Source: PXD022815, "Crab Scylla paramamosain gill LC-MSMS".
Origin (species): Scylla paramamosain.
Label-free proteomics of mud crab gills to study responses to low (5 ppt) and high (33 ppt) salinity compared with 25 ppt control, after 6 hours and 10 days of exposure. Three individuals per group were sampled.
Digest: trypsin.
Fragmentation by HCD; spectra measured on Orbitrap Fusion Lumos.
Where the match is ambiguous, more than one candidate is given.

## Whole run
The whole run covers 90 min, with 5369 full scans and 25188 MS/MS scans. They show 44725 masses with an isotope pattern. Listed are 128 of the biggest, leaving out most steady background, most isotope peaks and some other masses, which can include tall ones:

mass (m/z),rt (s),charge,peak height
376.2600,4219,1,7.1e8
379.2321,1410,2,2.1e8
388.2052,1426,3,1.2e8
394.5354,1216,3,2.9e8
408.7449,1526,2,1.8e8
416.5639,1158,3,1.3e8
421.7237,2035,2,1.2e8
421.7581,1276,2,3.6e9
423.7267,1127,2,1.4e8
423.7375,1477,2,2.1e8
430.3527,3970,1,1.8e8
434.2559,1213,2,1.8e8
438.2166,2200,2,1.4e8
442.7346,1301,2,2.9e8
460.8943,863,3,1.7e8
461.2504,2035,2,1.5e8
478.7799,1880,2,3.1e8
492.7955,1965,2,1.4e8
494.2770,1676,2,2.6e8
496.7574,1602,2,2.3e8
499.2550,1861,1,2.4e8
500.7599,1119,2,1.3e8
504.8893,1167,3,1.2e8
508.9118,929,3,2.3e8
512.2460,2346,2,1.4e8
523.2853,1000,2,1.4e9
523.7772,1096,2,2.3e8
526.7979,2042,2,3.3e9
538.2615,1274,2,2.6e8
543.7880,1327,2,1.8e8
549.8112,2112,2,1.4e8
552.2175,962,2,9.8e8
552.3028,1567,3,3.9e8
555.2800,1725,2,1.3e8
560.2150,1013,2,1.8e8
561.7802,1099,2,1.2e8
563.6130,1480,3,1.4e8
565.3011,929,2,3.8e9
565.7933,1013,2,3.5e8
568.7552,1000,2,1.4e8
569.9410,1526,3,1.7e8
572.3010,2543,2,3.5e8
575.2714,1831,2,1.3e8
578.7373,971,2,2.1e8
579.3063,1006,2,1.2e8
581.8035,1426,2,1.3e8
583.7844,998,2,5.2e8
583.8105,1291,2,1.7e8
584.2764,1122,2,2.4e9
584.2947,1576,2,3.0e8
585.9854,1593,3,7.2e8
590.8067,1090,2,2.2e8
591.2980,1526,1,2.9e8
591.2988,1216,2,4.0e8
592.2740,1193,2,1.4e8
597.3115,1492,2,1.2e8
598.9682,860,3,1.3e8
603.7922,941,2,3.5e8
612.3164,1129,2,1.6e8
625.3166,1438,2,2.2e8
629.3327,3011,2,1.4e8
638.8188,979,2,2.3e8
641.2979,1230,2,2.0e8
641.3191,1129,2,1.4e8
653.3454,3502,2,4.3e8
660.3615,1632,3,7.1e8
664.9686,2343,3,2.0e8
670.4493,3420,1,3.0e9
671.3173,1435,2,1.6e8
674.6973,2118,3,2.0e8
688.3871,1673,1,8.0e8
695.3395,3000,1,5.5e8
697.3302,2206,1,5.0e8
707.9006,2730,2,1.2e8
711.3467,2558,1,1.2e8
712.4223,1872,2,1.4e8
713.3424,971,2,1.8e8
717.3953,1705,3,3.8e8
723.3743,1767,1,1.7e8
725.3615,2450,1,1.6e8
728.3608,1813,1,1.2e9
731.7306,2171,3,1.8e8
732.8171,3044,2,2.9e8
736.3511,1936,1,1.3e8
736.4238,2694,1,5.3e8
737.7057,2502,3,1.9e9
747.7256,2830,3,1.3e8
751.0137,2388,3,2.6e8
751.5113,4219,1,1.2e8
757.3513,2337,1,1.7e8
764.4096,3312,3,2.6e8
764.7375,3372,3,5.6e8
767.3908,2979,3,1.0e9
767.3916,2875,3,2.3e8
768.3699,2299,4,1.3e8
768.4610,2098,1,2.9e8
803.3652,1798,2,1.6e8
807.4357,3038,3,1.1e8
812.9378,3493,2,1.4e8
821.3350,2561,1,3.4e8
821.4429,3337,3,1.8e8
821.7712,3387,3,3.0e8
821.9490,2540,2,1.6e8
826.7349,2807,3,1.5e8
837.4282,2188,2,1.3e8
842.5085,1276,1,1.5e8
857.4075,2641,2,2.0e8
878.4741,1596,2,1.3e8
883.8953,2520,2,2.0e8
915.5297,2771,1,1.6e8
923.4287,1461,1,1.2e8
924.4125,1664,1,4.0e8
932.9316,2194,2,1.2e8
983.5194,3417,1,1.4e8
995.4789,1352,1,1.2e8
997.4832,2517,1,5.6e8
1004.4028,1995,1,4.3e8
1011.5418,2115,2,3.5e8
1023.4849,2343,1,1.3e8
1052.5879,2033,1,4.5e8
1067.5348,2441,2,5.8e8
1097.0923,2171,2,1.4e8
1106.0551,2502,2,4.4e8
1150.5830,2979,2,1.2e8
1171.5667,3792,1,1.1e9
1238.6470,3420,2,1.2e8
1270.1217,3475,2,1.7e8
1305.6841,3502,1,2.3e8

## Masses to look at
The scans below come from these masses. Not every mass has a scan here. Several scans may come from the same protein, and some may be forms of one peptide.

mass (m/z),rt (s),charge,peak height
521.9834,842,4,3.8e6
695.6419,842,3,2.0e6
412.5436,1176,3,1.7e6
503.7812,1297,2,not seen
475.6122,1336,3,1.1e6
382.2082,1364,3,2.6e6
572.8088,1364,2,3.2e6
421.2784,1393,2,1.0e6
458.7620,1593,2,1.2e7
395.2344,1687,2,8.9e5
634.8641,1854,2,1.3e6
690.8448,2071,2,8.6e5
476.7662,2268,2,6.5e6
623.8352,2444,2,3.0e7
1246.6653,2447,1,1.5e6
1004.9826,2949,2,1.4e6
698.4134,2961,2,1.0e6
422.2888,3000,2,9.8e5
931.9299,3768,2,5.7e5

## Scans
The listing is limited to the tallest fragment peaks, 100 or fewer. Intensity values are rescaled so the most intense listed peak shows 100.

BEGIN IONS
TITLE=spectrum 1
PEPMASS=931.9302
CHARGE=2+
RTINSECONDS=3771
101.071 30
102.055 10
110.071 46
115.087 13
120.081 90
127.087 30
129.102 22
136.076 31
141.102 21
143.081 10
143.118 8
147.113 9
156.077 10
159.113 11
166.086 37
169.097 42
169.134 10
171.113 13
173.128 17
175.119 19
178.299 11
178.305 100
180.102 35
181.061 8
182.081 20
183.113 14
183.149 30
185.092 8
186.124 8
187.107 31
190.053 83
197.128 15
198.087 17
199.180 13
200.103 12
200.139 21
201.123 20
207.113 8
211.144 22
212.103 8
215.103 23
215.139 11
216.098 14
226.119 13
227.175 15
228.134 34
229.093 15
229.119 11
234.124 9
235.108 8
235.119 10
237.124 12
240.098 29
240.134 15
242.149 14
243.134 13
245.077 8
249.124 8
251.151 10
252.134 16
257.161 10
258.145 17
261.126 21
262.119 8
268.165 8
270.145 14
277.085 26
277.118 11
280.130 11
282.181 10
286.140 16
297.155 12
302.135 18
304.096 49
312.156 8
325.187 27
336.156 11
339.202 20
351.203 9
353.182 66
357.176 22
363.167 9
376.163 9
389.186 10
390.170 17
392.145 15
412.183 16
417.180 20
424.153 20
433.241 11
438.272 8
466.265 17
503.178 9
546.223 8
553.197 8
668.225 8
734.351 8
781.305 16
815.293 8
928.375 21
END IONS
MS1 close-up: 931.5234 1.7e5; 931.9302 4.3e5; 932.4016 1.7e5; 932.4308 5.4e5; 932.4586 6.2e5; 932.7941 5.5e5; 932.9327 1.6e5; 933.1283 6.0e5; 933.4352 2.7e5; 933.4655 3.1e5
Possible identities: {"IM[+15.9949]EFEDFVQSVDVAAF": "70%"}
Protein: Elongation factor 1-beta (O3P69_002628, A0AAW0UM69), if the peptide is right
Peak assignments: 166.09 y1, 237.12 y2, 261.13 b2, 390.17 b3, 781.31 b6, 928.38 b7, 197.13 b2-CH4SO, 101.07 immonium Q, 102.06 immonium E, 120.08 immonium F

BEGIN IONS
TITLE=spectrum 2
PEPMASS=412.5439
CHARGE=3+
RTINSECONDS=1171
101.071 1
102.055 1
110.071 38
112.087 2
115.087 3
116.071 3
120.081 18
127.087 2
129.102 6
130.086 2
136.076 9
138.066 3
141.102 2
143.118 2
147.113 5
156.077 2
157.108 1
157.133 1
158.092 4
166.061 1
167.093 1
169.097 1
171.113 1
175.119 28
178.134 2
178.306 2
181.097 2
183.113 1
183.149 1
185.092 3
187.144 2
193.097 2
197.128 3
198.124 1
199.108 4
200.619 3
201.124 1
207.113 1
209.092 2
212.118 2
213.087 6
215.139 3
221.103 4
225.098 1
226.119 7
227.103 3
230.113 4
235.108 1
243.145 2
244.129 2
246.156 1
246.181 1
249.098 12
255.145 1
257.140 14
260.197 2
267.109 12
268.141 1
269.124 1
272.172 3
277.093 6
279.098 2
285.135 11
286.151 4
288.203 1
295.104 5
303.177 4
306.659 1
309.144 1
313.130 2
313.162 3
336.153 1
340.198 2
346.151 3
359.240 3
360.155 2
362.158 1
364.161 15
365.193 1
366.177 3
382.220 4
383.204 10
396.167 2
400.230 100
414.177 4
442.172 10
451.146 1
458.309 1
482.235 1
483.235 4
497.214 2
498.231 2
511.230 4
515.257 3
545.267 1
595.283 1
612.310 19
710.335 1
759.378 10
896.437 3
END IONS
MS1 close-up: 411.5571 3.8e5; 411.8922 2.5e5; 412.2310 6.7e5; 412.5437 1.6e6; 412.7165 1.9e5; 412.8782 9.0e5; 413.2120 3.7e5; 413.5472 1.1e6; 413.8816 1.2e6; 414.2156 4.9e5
Possible identities: {"LPEHFPDPQR": "99%"}
Protein: Cytochrome P450 302a1, mitochondrial (O3P69_015840, A0AAW0T8F6)
Peak assignments: 175.12 y1, 303.18 y2, 400.23 y3, 200.62 y3^2, 515.26 y4, 612.31 y5, 306.66 y5^2, 759.38 y6, 896.44 y7, 157.11 y1-H2O, 158.09 y1-NH3, 286.15 y2-NH3, 382.22 y3-H2O, 383.20 y3-NH3, 498.23 y4-NH3, 595.28 y5-NH3, 183.15 a2, 185.09 int. PD-CO, 198.12 int. PQ-CO, 199.11 int. PE-CO, 209.09 int. PE-H2O, 213.09 int. PD, 226.12 int. PQ, 227.10 int. PE, 249.10 int. EH-H2O, 257.14 int. HF-CO, 267.11 int. EH, 285.14 int. HF, 346.15 int. PEH-H2O, 360.16 int. FPD, 364.16 int. PEH, 396.17 int. EHF-H2O, 414.18 int. EHF, 497.21 int. HFPD, 511.23 int. PEHF, 101.07 immonium Q, 102.06 immonium E, 110.07 immonium H, 112.09 immonium R-NH3, 120.08 immonium F

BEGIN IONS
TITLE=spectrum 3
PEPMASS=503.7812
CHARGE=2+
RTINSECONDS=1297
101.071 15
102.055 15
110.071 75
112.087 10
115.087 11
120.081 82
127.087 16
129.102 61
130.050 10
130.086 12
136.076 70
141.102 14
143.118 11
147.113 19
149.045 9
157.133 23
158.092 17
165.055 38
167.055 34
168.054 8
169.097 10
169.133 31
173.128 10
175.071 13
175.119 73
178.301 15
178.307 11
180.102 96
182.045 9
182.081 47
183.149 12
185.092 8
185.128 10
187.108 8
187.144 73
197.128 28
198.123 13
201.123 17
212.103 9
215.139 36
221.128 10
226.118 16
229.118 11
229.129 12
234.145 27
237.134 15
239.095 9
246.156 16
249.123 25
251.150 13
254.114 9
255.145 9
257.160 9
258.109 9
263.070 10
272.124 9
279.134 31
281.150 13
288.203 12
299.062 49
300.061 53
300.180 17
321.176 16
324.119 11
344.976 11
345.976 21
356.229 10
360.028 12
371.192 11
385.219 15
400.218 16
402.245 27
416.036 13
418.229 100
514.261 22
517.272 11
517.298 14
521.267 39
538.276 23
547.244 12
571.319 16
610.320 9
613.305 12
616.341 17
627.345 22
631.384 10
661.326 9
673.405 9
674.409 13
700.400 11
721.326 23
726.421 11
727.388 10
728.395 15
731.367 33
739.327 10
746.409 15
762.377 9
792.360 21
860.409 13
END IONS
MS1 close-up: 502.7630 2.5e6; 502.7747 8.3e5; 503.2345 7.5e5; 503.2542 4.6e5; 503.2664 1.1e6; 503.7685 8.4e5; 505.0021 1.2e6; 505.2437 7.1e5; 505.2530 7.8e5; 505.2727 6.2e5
Possible identities: {"AGKQEIVVY": "90%"}
Protein: Uncharacterized protein (O3P69_014128, A0AAW0SFY0)
Peak assignments: 182.08 y1, 281.15 y2, 257.16 b3, 385.22 b4, 514.26 b5, 627.35 b6, 249.12 b5-NH3^2, 610.32 b6-NH3, 101.07 a2, 102.06 immonium E, 136.08 immonium Y

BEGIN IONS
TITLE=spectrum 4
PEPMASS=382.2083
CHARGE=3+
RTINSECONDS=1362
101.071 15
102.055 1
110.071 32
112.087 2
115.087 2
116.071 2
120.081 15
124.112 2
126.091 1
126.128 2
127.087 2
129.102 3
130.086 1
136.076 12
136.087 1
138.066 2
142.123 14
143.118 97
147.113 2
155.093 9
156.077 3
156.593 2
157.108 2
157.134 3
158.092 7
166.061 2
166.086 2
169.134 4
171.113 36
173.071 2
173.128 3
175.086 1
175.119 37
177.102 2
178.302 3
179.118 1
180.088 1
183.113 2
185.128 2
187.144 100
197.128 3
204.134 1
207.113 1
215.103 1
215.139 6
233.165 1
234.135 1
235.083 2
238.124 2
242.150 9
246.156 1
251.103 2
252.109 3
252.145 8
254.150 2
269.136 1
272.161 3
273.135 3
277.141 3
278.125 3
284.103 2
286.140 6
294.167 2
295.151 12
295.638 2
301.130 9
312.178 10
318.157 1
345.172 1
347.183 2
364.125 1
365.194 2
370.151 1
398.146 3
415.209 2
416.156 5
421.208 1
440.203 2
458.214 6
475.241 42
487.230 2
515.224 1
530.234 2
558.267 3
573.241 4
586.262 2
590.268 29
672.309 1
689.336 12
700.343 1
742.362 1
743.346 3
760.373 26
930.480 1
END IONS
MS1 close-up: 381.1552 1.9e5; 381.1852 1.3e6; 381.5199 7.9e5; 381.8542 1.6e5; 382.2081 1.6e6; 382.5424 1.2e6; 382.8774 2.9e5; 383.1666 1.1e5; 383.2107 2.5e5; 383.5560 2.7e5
Possible identities: {"TIGIAVDYHR": "99%"}
Protein: Large ribosomal subunit protein eL13 (O3P69_002885, A0AAW0UMQ4)
Peak assignments: 175.12 y1, 312.18 y2, 156.59 y2^2, 475.24 y3, 238.12 y3^2, 590.27 y4, 295.64 y4^2, 689.34 y5, 345.17 y5^2, 760.37 y6, 930.48 y8, 215.14 b2, 272.16 b3, 157.11 y1-H2O, 158.09 y1-NH3, 294.17 y2-H2O, 295.15 y2-NH3, 458.21 y3-NH3, 573.24 y4-NH3, 672.31 y5-NH3, 742.36 y6-H2O, 743.35 y6-NH3, 197.13 b2-H2O, 254.15 b3-H2O, 187.14 a2, 143.12 int. IG-CO, 157.13 int. IA-CO, 171.11 int. IG, 185.13 int. IA, 215.10 int. VD, 242.15 int. GIA, 273.14 int. YH-CO, 286.14 int. AVD, 301.13 int. YH, 416.16 int. DYH, 515.22 int. VDYH, 110.07 immonium H, 112.09 immonium R-NH3, 136.08 immonium Y

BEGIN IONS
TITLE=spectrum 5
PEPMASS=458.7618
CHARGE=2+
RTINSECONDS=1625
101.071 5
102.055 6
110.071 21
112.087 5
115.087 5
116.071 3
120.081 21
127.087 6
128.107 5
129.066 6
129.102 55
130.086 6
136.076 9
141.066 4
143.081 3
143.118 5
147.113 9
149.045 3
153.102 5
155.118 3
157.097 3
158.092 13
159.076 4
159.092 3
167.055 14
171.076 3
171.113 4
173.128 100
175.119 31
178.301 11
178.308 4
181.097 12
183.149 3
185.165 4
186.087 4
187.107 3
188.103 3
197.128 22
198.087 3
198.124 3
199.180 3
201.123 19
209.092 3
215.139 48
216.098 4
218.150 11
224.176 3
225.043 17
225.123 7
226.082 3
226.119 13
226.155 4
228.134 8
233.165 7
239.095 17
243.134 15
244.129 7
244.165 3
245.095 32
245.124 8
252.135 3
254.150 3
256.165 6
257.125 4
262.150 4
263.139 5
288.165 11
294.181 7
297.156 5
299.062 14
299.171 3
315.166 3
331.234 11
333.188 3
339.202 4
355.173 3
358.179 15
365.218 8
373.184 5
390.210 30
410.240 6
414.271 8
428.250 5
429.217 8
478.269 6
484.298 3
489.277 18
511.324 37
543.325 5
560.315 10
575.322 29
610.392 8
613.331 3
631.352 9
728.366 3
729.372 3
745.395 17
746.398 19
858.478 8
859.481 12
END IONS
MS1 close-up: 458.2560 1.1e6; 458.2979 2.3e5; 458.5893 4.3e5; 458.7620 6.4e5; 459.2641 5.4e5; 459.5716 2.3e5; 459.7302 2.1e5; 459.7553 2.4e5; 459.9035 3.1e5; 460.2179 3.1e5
Possible identities: {"ELVPM[+15.9949]IAK": "90%"}
Protein: Uncharacterized protein (D2DT04)
Peak assignments: 147.11 y1, 218.15 y2, 331.23 y3, 478.27 y4, 575.32 y5, 288.17 y5^2, 243.13 b2, 129.10 y1-H2O, 130.09 y1-NH3, 201.12 y2-NH3, 414.27 y4-CH4SO, 511.32 y5-CH4SO, 256.17 y5-CH4SO^2, 610.39 y6-CH4SO, 225.12 b2-H2O, 102.06 a1, 215.14 a2

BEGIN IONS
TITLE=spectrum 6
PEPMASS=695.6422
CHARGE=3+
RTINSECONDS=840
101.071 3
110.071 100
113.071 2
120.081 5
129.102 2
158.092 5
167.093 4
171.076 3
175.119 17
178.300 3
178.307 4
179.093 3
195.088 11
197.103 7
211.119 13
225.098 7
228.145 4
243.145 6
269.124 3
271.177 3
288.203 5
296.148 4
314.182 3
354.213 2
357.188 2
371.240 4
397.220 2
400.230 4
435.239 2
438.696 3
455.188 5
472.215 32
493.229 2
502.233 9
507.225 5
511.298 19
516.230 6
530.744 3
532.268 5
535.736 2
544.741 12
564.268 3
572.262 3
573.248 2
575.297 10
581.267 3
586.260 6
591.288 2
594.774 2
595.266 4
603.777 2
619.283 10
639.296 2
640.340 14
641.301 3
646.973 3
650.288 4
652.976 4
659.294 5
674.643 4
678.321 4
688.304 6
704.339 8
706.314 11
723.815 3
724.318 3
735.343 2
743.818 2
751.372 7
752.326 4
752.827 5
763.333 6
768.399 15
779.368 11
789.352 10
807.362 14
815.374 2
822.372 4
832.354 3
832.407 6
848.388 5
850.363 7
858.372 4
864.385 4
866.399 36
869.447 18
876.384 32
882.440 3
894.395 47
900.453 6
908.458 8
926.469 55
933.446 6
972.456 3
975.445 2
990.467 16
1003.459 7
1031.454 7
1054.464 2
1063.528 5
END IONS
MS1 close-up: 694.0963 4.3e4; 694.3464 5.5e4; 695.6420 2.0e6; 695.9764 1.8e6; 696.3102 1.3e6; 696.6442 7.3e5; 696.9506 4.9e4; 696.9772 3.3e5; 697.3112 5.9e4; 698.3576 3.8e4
Possible identities: {"AREDFSTSHGTQEGM[+15.9949]M[+15.9949]IR": "99%"}
Protein: AAA+ ATPase domain-containing protein (O3P69_001447, A0AAW0V2K9)
Peak assignments: 175.12 y1, 288.20 y2, 435.24 y3, 639.30 y5, 1054.46 y9, 228.15 b2, 357.19 b3, 472.22 b4, 619.28 b5, 706.31 b6, 807.36 b7, 894.40 b8, 1031.45 b9, 516.23 b9^2, 544.74 b10^2, 595.27 b11^2, 659.29 b12^2, 723.82 b13^2, 752.33 b14^2, 158.09 y1-NH3, 271.18 y2-NH3, 371.24 y3-CH4SO, 575.30 y5-CH4SO, 704.34 y6-CH4SO, 933.45 y8-CH4SO, 990.47 y9-CH4SO, 211.12 b2-NH3, 455.19 b4-NH3, 688.30 b6-H2O, 789.35 b7-H2O, 876.38 b8-H2O, 438.70 b8-H2O^2, 507.23 b9-H2O^2, 535.74 b10-H2O^2, 586.26 b11-H2O^2, 650.29 b12-H2O^2, 743.82 b14-NH3^2, 591.29 a5, 678.32 a6, 779.37 a7, 866.40 a8, 1003.46 a9, 167.09 int. HG-CO, 195.09 int. HG, 197.10 int. SH-CO, 225.10 int. SH, 101.07 immonium Q, 110.07 immonium H, 120.08 immonium F, 724.32 b13^2 13C, 752.83 b14^2 13C

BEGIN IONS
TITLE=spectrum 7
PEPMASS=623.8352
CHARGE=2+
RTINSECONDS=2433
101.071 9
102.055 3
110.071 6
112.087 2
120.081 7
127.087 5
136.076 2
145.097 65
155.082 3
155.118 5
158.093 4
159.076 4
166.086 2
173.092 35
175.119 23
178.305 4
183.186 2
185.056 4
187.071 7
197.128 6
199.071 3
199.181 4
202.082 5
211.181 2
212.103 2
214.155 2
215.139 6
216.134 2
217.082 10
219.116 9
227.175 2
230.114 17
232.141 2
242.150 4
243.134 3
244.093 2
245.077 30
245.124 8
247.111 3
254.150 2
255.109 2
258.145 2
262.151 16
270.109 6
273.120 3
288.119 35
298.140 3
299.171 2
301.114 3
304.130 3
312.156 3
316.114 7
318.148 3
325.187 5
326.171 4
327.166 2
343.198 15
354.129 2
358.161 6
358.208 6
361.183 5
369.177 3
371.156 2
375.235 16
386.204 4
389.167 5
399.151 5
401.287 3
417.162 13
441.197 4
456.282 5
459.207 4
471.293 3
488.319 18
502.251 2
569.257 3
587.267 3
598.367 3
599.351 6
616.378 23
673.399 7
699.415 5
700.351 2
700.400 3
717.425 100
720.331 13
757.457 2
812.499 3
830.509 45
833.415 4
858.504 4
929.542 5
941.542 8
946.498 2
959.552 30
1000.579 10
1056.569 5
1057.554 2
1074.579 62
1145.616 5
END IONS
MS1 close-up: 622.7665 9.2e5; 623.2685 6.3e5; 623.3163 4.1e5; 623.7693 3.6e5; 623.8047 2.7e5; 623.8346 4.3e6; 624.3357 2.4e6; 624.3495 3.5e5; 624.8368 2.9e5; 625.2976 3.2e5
Possible identities: {"TADEITQILSR": "99%"}
Protein: Uncharacterized protein (D2DT04)
Peak assignments: 175.12 y1, 262.15 y2, 375.24 y3, 488.32 y4, 616.38 y5, 717.43 y6, 830.51 y7, 959.55 y8, 1074.58 y9, 1145.62 y10, 173.09 b2, 288.12 b3, 417.16 b4, 158.09 y1-NH3, 245.12 y2-NH3, 358.21 y3-NH3, 471.29 y4-NH3, 598.37 y5-H2O, 599.35 y5-NH3, 699.42 y6-H2O, 700.40 y6-NH3, 812.50 y7-H2O, 941.54 y8-H2O, 1056.57 y9-H2O, 1057.55 y9-NH3, 155.08 b2-H2O, 270.11 b3-H2O, 399.15 b4-H2O, 145.10 a2, 389.17 a4, 159.08 int. AD-CO, 187.07 int. AD, 197.13 int. IT-H2O, 199.18 int. IL-CO, 212.10 int. TQ-H2O, 214.16 int. QI-CO, 215.14 int. IT, 217.08 int. DE-CO, 227.18 int. IL, 230.11 int. TQ, 242.15 int. QI, 243.13 int. EI, 245.08 int. DE, 316.11 int. ADE, 325.19 int. ITQ-H2O, 343.20 int. ITQ, 358.16 int. DEI, 456.28 int. ITQI, 459.21 int. DEIT, 101.07 immonium Q, 102.06 immonium E, 112.09 immonium R-NH3

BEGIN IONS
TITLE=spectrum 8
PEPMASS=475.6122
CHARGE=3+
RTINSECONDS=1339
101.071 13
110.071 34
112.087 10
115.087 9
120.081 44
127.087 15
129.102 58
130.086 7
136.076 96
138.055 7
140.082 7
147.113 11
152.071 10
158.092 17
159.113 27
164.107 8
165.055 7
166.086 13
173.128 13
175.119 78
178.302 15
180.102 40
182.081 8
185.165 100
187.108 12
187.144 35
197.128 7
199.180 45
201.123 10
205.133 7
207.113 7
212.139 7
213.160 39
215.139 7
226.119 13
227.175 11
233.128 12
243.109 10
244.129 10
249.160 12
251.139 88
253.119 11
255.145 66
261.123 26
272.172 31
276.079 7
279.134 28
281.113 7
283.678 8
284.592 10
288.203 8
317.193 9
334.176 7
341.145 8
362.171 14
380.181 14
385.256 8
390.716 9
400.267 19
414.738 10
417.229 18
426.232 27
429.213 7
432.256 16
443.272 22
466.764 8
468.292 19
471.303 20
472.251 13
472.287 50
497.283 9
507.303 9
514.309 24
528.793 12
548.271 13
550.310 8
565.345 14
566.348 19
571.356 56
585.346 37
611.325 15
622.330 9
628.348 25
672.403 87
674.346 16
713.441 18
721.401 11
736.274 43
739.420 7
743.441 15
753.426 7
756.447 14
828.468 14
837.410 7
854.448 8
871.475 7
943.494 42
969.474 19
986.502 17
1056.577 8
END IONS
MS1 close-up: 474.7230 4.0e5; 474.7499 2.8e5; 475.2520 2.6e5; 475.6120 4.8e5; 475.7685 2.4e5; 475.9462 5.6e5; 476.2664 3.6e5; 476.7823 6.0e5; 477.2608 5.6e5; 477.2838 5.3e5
Possible identities: unidentified

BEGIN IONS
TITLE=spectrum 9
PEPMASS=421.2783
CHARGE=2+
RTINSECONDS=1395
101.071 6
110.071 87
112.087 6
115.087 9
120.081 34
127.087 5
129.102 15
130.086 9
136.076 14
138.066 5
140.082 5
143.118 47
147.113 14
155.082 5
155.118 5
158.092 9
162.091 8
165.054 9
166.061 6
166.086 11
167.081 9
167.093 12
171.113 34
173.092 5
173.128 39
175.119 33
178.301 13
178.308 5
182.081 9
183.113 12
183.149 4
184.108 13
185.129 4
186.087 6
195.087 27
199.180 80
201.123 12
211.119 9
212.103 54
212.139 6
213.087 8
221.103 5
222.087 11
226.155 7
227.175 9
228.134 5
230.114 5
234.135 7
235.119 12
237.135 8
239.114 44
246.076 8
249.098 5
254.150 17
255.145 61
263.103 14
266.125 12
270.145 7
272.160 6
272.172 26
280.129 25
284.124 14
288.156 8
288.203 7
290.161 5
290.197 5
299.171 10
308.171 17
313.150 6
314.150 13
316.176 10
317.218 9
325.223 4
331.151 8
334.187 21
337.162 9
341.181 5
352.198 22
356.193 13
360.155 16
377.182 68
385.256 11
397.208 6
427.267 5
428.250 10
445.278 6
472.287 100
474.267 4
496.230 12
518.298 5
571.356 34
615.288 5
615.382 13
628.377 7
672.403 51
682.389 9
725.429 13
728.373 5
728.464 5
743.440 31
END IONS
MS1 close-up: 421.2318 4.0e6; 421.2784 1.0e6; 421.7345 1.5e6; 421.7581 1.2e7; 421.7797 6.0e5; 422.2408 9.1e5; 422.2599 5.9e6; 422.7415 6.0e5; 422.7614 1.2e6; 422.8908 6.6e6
Possible identities: {"IIAVQGIK": "75%"}
Protein: Large ribosomal subunit protein uL14 (O3P69_015865, A0AAW0T914), if the peptide is right
Peak assignments: 147.11 y1, 317.22 y3, 445.28 y4, 615.38 y6, 728.46 y7, 227.18 b2, 129.10 y1-H2O, 130.09 y1-NH3, 427.27 y4-H2O, 428.25 y4-NH3, 199.18 a2, 101.07 immonium Q

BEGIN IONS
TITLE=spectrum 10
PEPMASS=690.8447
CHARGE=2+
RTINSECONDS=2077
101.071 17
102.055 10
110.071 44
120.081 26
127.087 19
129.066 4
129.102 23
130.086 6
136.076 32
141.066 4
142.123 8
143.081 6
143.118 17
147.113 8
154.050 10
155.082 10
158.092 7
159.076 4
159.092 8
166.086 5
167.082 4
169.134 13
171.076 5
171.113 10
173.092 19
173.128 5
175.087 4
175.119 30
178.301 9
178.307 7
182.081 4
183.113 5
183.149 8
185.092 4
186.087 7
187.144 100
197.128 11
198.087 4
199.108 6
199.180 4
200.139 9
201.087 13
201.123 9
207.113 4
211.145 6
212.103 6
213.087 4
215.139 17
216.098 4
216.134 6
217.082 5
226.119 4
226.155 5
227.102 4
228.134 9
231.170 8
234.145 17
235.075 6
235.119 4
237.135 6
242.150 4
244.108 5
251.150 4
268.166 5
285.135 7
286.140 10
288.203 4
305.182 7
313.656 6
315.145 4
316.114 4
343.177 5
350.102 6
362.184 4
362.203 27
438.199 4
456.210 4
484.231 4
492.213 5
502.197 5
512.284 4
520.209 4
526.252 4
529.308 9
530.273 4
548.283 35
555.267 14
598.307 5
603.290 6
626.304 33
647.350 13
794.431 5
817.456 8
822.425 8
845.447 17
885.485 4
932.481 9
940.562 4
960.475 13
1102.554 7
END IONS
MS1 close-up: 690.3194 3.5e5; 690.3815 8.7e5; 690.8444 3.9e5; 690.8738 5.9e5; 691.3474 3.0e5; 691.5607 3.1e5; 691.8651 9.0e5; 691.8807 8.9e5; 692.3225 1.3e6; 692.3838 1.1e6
Possible identities: {"TISM[+15.9949]DGLVWGASK": "99%"}
Protein: Elongation factor 1-beta (O3P69_002628, A0AAW0UM69)
Peak assignments: 147.11 y1, 234.15 y2, 305.18 y3, 362.20 y4, 548.28 y5, 647.35 y6, 817.46 y8, 932.48 y9, 215.14 b2, 129.10 y1-H2O, 130.09 y1-NH3, 216.13 y2-H2O, 530.27 y5-H2O, 1102.55 y11-CH4SO, 197.13 b2-H2O, 187.14 a2, 198.09 int. GAS-H2O, 216.10 int. GAS, 286.14 int. DGL, 315.15 int. WGA, 343.18 int. VWG, 350.10 int. SM[+15.9949]D, 159.09 immonium W

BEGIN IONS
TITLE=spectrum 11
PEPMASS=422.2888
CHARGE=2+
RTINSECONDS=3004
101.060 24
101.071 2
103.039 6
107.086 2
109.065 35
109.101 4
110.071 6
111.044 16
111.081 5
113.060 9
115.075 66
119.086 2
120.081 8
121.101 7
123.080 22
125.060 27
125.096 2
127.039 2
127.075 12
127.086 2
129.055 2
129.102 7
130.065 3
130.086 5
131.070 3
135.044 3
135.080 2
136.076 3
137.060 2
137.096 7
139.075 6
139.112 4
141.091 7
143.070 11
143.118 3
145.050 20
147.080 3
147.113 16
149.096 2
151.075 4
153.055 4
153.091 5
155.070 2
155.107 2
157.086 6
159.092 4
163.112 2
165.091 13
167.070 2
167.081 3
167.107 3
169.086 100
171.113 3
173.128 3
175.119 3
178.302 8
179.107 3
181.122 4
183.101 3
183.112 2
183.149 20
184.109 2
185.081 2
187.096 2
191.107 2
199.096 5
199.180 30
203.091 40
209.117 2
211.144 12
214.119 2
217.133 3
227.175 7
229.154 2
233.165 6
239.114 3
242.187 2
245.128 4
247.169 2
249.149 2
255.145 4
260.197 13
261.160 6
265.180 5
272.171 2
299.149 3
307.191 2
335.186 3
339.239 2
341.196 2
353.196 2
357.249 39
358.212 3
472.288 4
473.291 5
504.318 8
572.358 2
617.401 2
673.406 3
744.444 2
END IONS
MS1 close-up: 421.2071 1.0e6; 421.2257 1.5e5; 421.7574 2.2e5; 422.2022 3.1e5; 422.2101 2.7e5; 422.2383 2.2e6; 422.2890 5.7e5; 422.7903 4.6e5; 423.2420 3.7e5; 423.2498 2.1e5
Possible identities: {"LILFPLK": "80%"}
Protein: Large ribosomal subunit protein eL13 (O3P69_002885, A0AAW0UMQ4), if the peptide is right
Peak assignments: 147.11 y1, 260.20 y2, 357.25 y3, 504.32 y4, 617.40 y5, 227.18 b2, 129.10 y1-H2O, 130.09 y1-NH3, 242.19 y2-H2O, 339.24 y3-H2O, 199.18 a2, 120.08 immonium F

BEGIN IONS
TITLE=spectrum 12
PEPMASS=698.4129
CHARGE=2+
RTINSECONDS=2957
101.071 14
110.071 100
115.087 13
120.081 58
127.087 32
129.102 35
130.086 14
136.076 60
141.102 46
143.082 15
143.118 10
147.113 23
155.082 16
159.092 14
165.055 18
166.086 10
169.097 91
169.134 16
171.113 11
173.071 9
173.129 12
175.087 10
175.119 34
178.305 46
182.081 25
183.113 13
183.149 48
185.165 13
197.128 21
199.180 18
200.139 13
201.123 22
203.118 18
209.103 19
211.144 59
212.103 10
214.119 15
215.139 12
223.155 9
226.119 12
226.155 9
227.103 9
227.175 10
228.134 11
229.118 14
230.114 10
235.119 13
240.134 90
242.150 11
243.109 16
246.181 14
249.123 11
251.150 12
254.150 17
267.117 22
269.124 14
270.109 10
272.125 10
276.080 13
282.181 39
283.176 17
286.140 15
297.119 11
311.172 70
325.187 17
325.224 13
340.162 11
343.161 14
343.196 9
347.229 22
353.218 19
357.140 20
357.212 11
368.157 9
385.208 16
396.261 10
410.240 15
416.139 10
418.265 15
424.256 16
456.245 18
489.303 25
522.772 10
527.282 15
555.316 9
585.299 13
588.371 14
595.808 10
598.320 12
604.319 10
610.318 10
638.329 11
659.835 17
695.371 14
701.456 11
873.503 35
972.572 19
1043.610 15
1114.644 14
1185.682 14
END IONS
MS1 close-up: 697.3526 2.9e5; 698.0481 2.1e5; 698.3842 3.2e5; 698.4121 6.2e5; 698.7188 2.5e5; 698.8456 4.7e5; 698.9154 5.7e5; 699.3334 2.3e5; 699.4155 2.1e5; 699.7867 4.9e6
Possible identities: {"LPAAAVGDIVAATVK": "99%"}
Protein: Large ribosomal subunit protein uL14 (O3P69_015865, A0AAW0T914)
Peak assignments: 147.11 y1, 246.18 y2, 347.23 y3, 418.27 y4, 489.30 y5, 588.37 y6, 701.46 y7, 873.50 y9, 972.57 y10, 1043.61 y11, 1114.64 y12, 1185.68 y13, 211.14 b2, 282.18 b3, 353.22 b4, 424.26 b5, 695.37 b8, 129.10 y1-H2O, 130.09 y1-NH3, 183.15 a2, 325.22 a4, 396.26 a5, 214.12 int. AAA, 228.13 int. AVG, 240.13 int. PAA, 242.15 int. AAV, 272.13 int. VGD, 286.14 int. GDI, 311.17 int. PAAA, 343.16 int. AVGD, 343.20 int. VAAT, 385.21 int. VGDI, 410.24 int. PAAAV

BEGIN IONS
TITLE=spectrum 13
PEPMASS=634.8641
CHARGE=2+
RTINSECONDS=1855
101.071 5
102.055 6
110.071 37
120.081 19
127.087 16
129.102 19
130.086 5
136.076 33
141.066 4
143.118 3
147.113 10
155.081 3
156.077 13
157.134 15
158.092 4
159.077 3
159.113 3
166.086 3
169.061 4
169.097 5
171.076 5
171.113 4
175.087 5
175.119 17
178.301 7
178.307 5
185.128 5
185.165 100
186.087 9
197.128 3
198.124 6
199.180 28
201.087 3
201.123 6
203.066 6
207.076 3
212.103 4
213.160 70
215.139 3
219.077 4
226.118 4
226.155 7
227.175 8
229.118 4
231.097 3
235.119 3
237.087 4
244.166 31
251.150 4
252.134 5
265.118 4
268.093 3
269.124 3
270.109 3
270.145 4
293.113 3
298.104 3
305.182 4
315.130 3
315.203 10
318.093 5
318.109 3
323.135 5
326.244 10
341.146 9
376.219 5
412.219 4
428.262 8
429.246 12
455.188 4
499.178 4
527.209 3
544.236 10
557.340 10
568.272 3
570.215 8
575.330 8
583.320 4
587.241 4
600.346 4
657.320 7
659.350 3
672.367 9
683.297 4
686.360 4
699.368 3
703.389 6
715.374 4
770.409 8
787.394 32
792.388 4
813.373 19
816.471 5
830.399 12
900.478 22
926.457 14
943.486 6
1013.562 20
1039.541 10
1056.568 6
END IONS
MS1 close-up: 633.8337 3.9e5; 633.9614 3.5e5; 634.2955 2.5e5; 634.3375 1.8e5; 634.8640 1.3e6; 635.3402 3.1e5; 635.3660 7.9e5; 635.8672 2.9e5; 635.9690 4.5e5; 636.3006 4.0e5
Possible identities: {"LVLIDDK[+43.0058]NAPK": "90%"}
Protein: AAA+ ATPase domain-containing protein (O3P69_001447, A0AAW0V2K9)
Peak assignments: 147.11 y1, 244.17 y2, 315.20 y3, 429.25 y4, 600.35 y5, 715.37 y6, 830.40 y7, 943.49 y8, 1056.57 y9, 213.16 b2, 326.24 b3, 129.10 y1-H2O, 130.09 y1-NH3, 226.16 y2-H2O, 412.22 y4-NH3, 583.32 y5-NH3, 813.37 y7-NH3, 926.46 y8-NH3, 1039.54 y9-NH3, 185.17 a2

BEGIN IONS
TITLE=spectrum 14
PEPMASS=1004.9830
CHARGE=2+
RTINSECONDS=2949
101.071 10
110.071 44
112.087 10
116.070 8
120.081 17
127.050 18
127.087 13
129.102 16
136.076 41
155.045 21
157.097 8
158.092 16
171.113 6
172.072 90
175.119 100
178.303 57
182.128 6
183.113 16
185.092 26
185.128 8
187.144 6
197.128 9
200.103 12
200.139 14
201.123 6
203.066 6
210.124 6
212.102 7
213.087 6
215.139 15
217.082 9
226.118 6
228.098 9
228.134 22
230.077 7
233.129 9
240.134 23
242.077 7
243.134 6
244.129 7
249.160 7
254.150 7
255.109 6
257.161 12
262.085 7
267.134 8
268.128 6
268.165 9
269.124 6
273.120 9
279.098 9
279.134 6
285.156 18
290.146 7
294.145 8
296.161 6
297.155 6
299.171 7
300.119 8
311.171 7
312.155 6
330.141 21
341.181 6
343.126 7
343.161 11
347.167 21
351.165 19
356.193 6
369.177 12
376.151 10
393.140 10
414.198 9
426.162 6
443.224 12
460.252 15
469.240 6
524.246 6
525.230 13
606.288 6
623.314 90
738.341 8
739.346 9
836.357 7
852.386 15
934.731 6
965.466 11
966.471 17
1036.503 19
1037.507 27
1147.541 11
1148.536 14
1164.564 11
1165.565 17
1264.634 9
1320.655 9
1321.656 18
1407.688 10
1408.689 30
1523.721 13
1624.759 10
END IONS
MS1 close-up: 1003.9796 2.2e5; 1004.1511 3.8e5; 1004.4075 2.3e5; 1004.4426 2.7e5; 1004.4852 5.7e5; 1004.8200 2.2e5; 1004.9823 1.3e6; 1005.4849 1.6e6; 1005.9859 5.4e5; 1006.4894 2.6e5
Possible identities: {"GNLTTDSGVQALNDYLGDR": "99%"}
Protein: Elongation factor 1-beta (O3P69_002628, A0AAW0UM69)
Peak assignments: 175.12 y1, 290.15 y2, 347.17 y3, 460.25 y4, 623.31 y5, 738.34 y6, 852.39 y7, 965.47 y8, 1036.50 y9, 1164.56 y10, 1320.66 y12, 1407.69 y13, 172.07 b2, 285.16 b3, 158.09 y1-NH3, 273.12 y2-NH3, 330.14 y3-NH3, 443.22 y4-NH3, 606.29 y5-NH3, 1147.54 y10-NH3, 155.05 b2-NH3, 268.13 b3-NH3, 369.18 b4-NH3, 469.24 b5-H2O, 257.16 a3, 129.10 int. GV-CO, 157.10 int. GV, 171.11 int. LG, 185.13 int. AL, 187.14 int. LT-CO, 197.13 int. LT-H2O, 200.10 int. QA, 200.14 int. NL-CO, 203.07 int. DS, 215.14 int. LT, 217.08 int. TD, 226.12 int. SGV-H2O, 228.13 int. NL, 230.08 int. ND, 244.13 int. SGV, 279.10 int. DY, 299.17 int. VQA, 343.16 int. LND, 356.19 int. GVQA, 393.14 int. NDY, 414.20 int. ALND, 101.07 immonium Q, 112.09 immonium R-NH3, 136.08 immonium Y, 1148.54 y10-NH3 13C

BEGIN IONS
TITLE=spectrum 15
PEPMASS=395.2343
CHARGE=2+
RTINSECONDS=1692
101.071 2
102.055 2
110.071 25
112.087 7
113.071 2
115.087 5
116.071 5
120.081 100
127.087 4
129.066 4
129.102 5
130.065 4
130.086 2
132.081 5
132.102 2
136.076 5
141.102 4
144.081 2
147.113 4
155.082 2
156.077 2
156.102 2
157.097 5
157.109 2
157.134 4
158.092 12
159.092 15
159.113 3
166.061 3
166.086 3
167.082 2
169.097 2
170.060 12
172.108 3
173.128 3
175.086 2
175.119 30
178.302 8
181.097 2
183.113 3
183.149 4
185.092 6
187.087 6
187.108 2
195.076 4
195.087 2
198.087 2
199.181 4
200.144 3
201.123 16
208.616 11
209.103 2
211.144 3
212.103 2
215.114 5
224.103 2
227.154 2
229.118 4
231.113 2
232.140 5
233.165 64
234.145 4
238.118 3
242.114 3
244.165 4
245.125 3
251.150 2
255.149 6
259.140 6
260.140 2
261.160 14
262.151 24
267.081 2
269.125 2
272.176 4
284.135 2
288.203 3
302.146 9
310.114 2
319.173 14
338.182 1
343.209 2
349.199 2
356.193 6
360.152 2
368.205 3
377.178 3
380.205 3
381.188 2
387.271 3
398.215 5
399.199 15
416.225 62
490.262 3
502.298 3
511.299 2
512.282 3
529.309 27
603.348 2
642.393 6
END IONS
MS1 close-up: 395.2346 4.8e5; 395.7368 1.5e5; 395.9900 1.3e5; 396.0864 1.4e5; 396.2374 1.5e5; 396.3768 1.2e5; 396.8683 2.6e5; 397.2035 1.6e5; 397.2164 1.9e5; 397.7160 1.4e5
Possible identities: {"FLLPSGR": "99%"}
Protein: Uncharacterized protein (O3P69_014128, A0AAW0SFY0)
Peak assignments: 175.12 y1, 232.14 y2, 319.17 y3, 416.23 y4, 208.62 y4^2, 529.31 y5, 642.39 y6, 261.16 b2, 157.11 y1-H2O, 158.09 y1-NH3, 215.11 y2-NH3, 302.15 y3-NH3, 398.22 y4-H2O, 399.20 y4-NH3, 511.30 y5-H2O, 512.28 y5-NH3, 233.17 a2, 157.10 int. PS-CO, 167.08 int. PS-H2O, 183.15 int. LP-CO, 185.09 int. PS, 211.14 int. LP, 224.10 int. PSG-H2O, 242.11 int. PSG, 112.09 immonium R-NH3, 120.08 immonium F

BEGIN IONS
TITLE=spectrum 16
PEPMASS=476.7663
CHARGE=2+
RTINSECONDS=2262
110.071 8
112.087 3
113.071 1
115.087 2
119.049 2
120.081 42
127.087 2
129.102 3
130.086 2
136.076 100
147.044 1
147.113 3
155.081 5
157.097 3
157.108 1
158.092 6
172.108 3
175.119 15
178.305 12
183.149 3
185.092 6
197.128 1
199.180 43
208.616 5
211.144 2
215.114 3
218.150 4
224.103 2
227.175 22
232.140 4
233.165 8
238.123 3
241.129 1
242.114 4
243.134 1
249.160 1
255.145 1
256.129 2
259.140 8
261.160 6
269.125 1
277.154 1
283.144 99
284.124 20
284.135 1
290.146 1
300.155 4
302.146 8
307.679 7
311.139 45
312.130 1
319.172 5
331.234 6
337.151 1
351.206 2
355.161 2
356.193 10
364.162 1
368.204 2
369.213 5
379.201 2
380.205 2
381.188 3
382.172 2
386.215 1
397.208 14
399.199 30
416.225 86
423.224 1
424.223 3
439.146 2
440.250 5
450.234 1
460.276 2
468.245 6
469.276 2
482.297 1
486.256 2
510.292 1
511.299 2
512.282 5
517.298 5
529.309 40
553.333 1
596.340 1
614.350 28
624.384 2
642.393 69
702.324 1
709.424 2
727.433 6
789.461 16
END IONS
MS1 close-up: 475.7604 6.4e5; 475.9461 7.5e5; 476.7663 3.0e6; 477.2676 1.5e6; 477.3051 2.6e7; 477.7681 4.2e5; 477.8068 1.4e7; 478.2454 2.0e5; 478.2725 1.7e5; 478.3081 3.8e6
Against scan 15, the neutral mass is about 163.06 Da heavier. Shared peaks include that scan's y1, y2, y3, y4, y4^2, y5 and y6. Shifted by that mass: that scan's b2 to 424.22 (b3 here).
Possible identities: {"YFLLPSGR": "99%"}
Protein: Uncharacterized protein (O3P69_014128, A0AAW0SFY0)
Peak assignments: 175.12 y1, 232.14 y2, 319.17 y3, 416.23 y4, 208.62 y4^2, 529.31 y5, 642.39 y6, 789.46 y7, 311.14 b2, 424.22 b3, 157.11 y1-H2O, 158.09 y1-NH3, 215.11 y2-NH3, 302.15 y3-NH3, 399.20 y4-NH3, 511.30 y5-H2O, 512.28 y5-NH3, 624.38 y6-H2O, 283.14 a2, 157.10 int. PS-CO, 183.15 int. LP-CO, 185.09 int. PS, 199.18 int. LL-CO, 211.14 int. LP, 224.10 int. PSG-H2O, 227.18 int. LL, 233.17 int. FL-CO, 242.11 int. PSG, 261.16 int. FL, 112.09 immonium R-NH3, 120.08 immonium F, 136.08 immonium Y

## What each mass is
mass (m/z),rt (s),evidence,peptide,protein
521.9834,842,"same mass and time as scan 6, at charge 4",AREDFSTSHGTQEGM[+15.9949]M[+15.9949]IR,AAA+ ATPase domain-containing protein (A0AAW0V2K9)
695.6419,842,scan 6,AREDFSTSHGTQEGM[+15.9949]M[+15.9949]IR,AAA+ ATPase domain-containing protein (A0AAW0V2K9)
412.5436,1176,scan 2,LPEHFPDPQR,"Cytochrome P450 302a1, mitochondrial (A0AAW0T8F6)"
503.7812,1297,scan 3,AGKQEIVVY,Uncharacterized protein (A0AAW0SFY0)
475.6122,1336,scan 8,unlabelled,-
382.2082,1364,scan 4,TIGIAVDYHR,Large ribosomal subunit protein eL13 (A0AAW0UMQ4)
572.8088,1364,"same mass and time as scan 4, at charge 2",TIGIAVDYHR,Large ribosomal subunit protein eL13 (A0AAW0UMQ4)
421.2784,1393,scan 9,IIAVQGIK (uncertain),"Large ribosomal subunit protein uL14 (A0AAW0T914), if the peptide is right"
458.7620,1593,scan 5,ELVPM[+15.9949]IAK,Uncharacterized protein (D2DT04)
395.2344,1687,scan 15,FLLPSGR,Uncharacterized protein (A0AAW0SFY0)
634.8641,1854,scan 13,LVLIDDK[+43.0058]NAPK,AAA+ ATPase domain-containing protein (A0AAW0V2K9)
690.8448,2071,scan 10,TISM[+15.9949]DGLVWGASK,Elongation factor 1-beta (A0AAW0UM69)
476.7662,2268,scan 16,YFLLPSGR,Uncharacterized protein (A0AAW0SFY0)
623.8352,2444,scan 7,TADEITQILSR,Uncharacterized protein (D2DT04)
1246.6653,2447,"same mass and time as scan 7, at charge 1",TADEITQILSR,Uncharacterized protein (D2DT04)
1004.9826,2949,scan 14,GNLTTDSGVQALNDYLGDR,Elongation factor 1-beta (A0AAW0UM69)
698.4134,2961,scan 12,LPAAAVGDIVAATVK,Large ribosomal subunit protein uL14 (A0AAW0T914)
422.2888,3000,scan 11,LILFPLK (uncertain),"Large ribosomal subunit protein eL13 (A0AAW0UMQ4), if the peptide is right"
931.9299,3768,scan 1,IM[+15.9949]EFEDFVQSVDVAAF (uncertain),"Elongation factor 1-beta (A0AAW0UM69), if the peptide is right"

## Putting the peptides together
- Scans 3, 15 and 16: 3 peptides of Uncharacterized protein (O3P69_014128, A0AAW0SFY0). These scans cover residues 137-145 and 150-157 of its 381 residues.
- Scans 5 and 7: 2 peptides of Uncharacterized protein (D2DT04). These scans cover residues 73-80 and 87-97 of its 108 residues.
- Scans 6 and 13: 2 peptides of AAA+ ATPase domain-containing protein (O3P69_001447, A0AAW0V2K9). These scans cover residues 77-94 and 157-167 of its 290 residues.
- Scans 10 and 14: 2 peptides of Elongation factor 1-beta (O3P69_002628, A0AAW0UM69). These scans cover residues 61-79 and 212-224 of its 273 residues. Scan 1 may belong here too.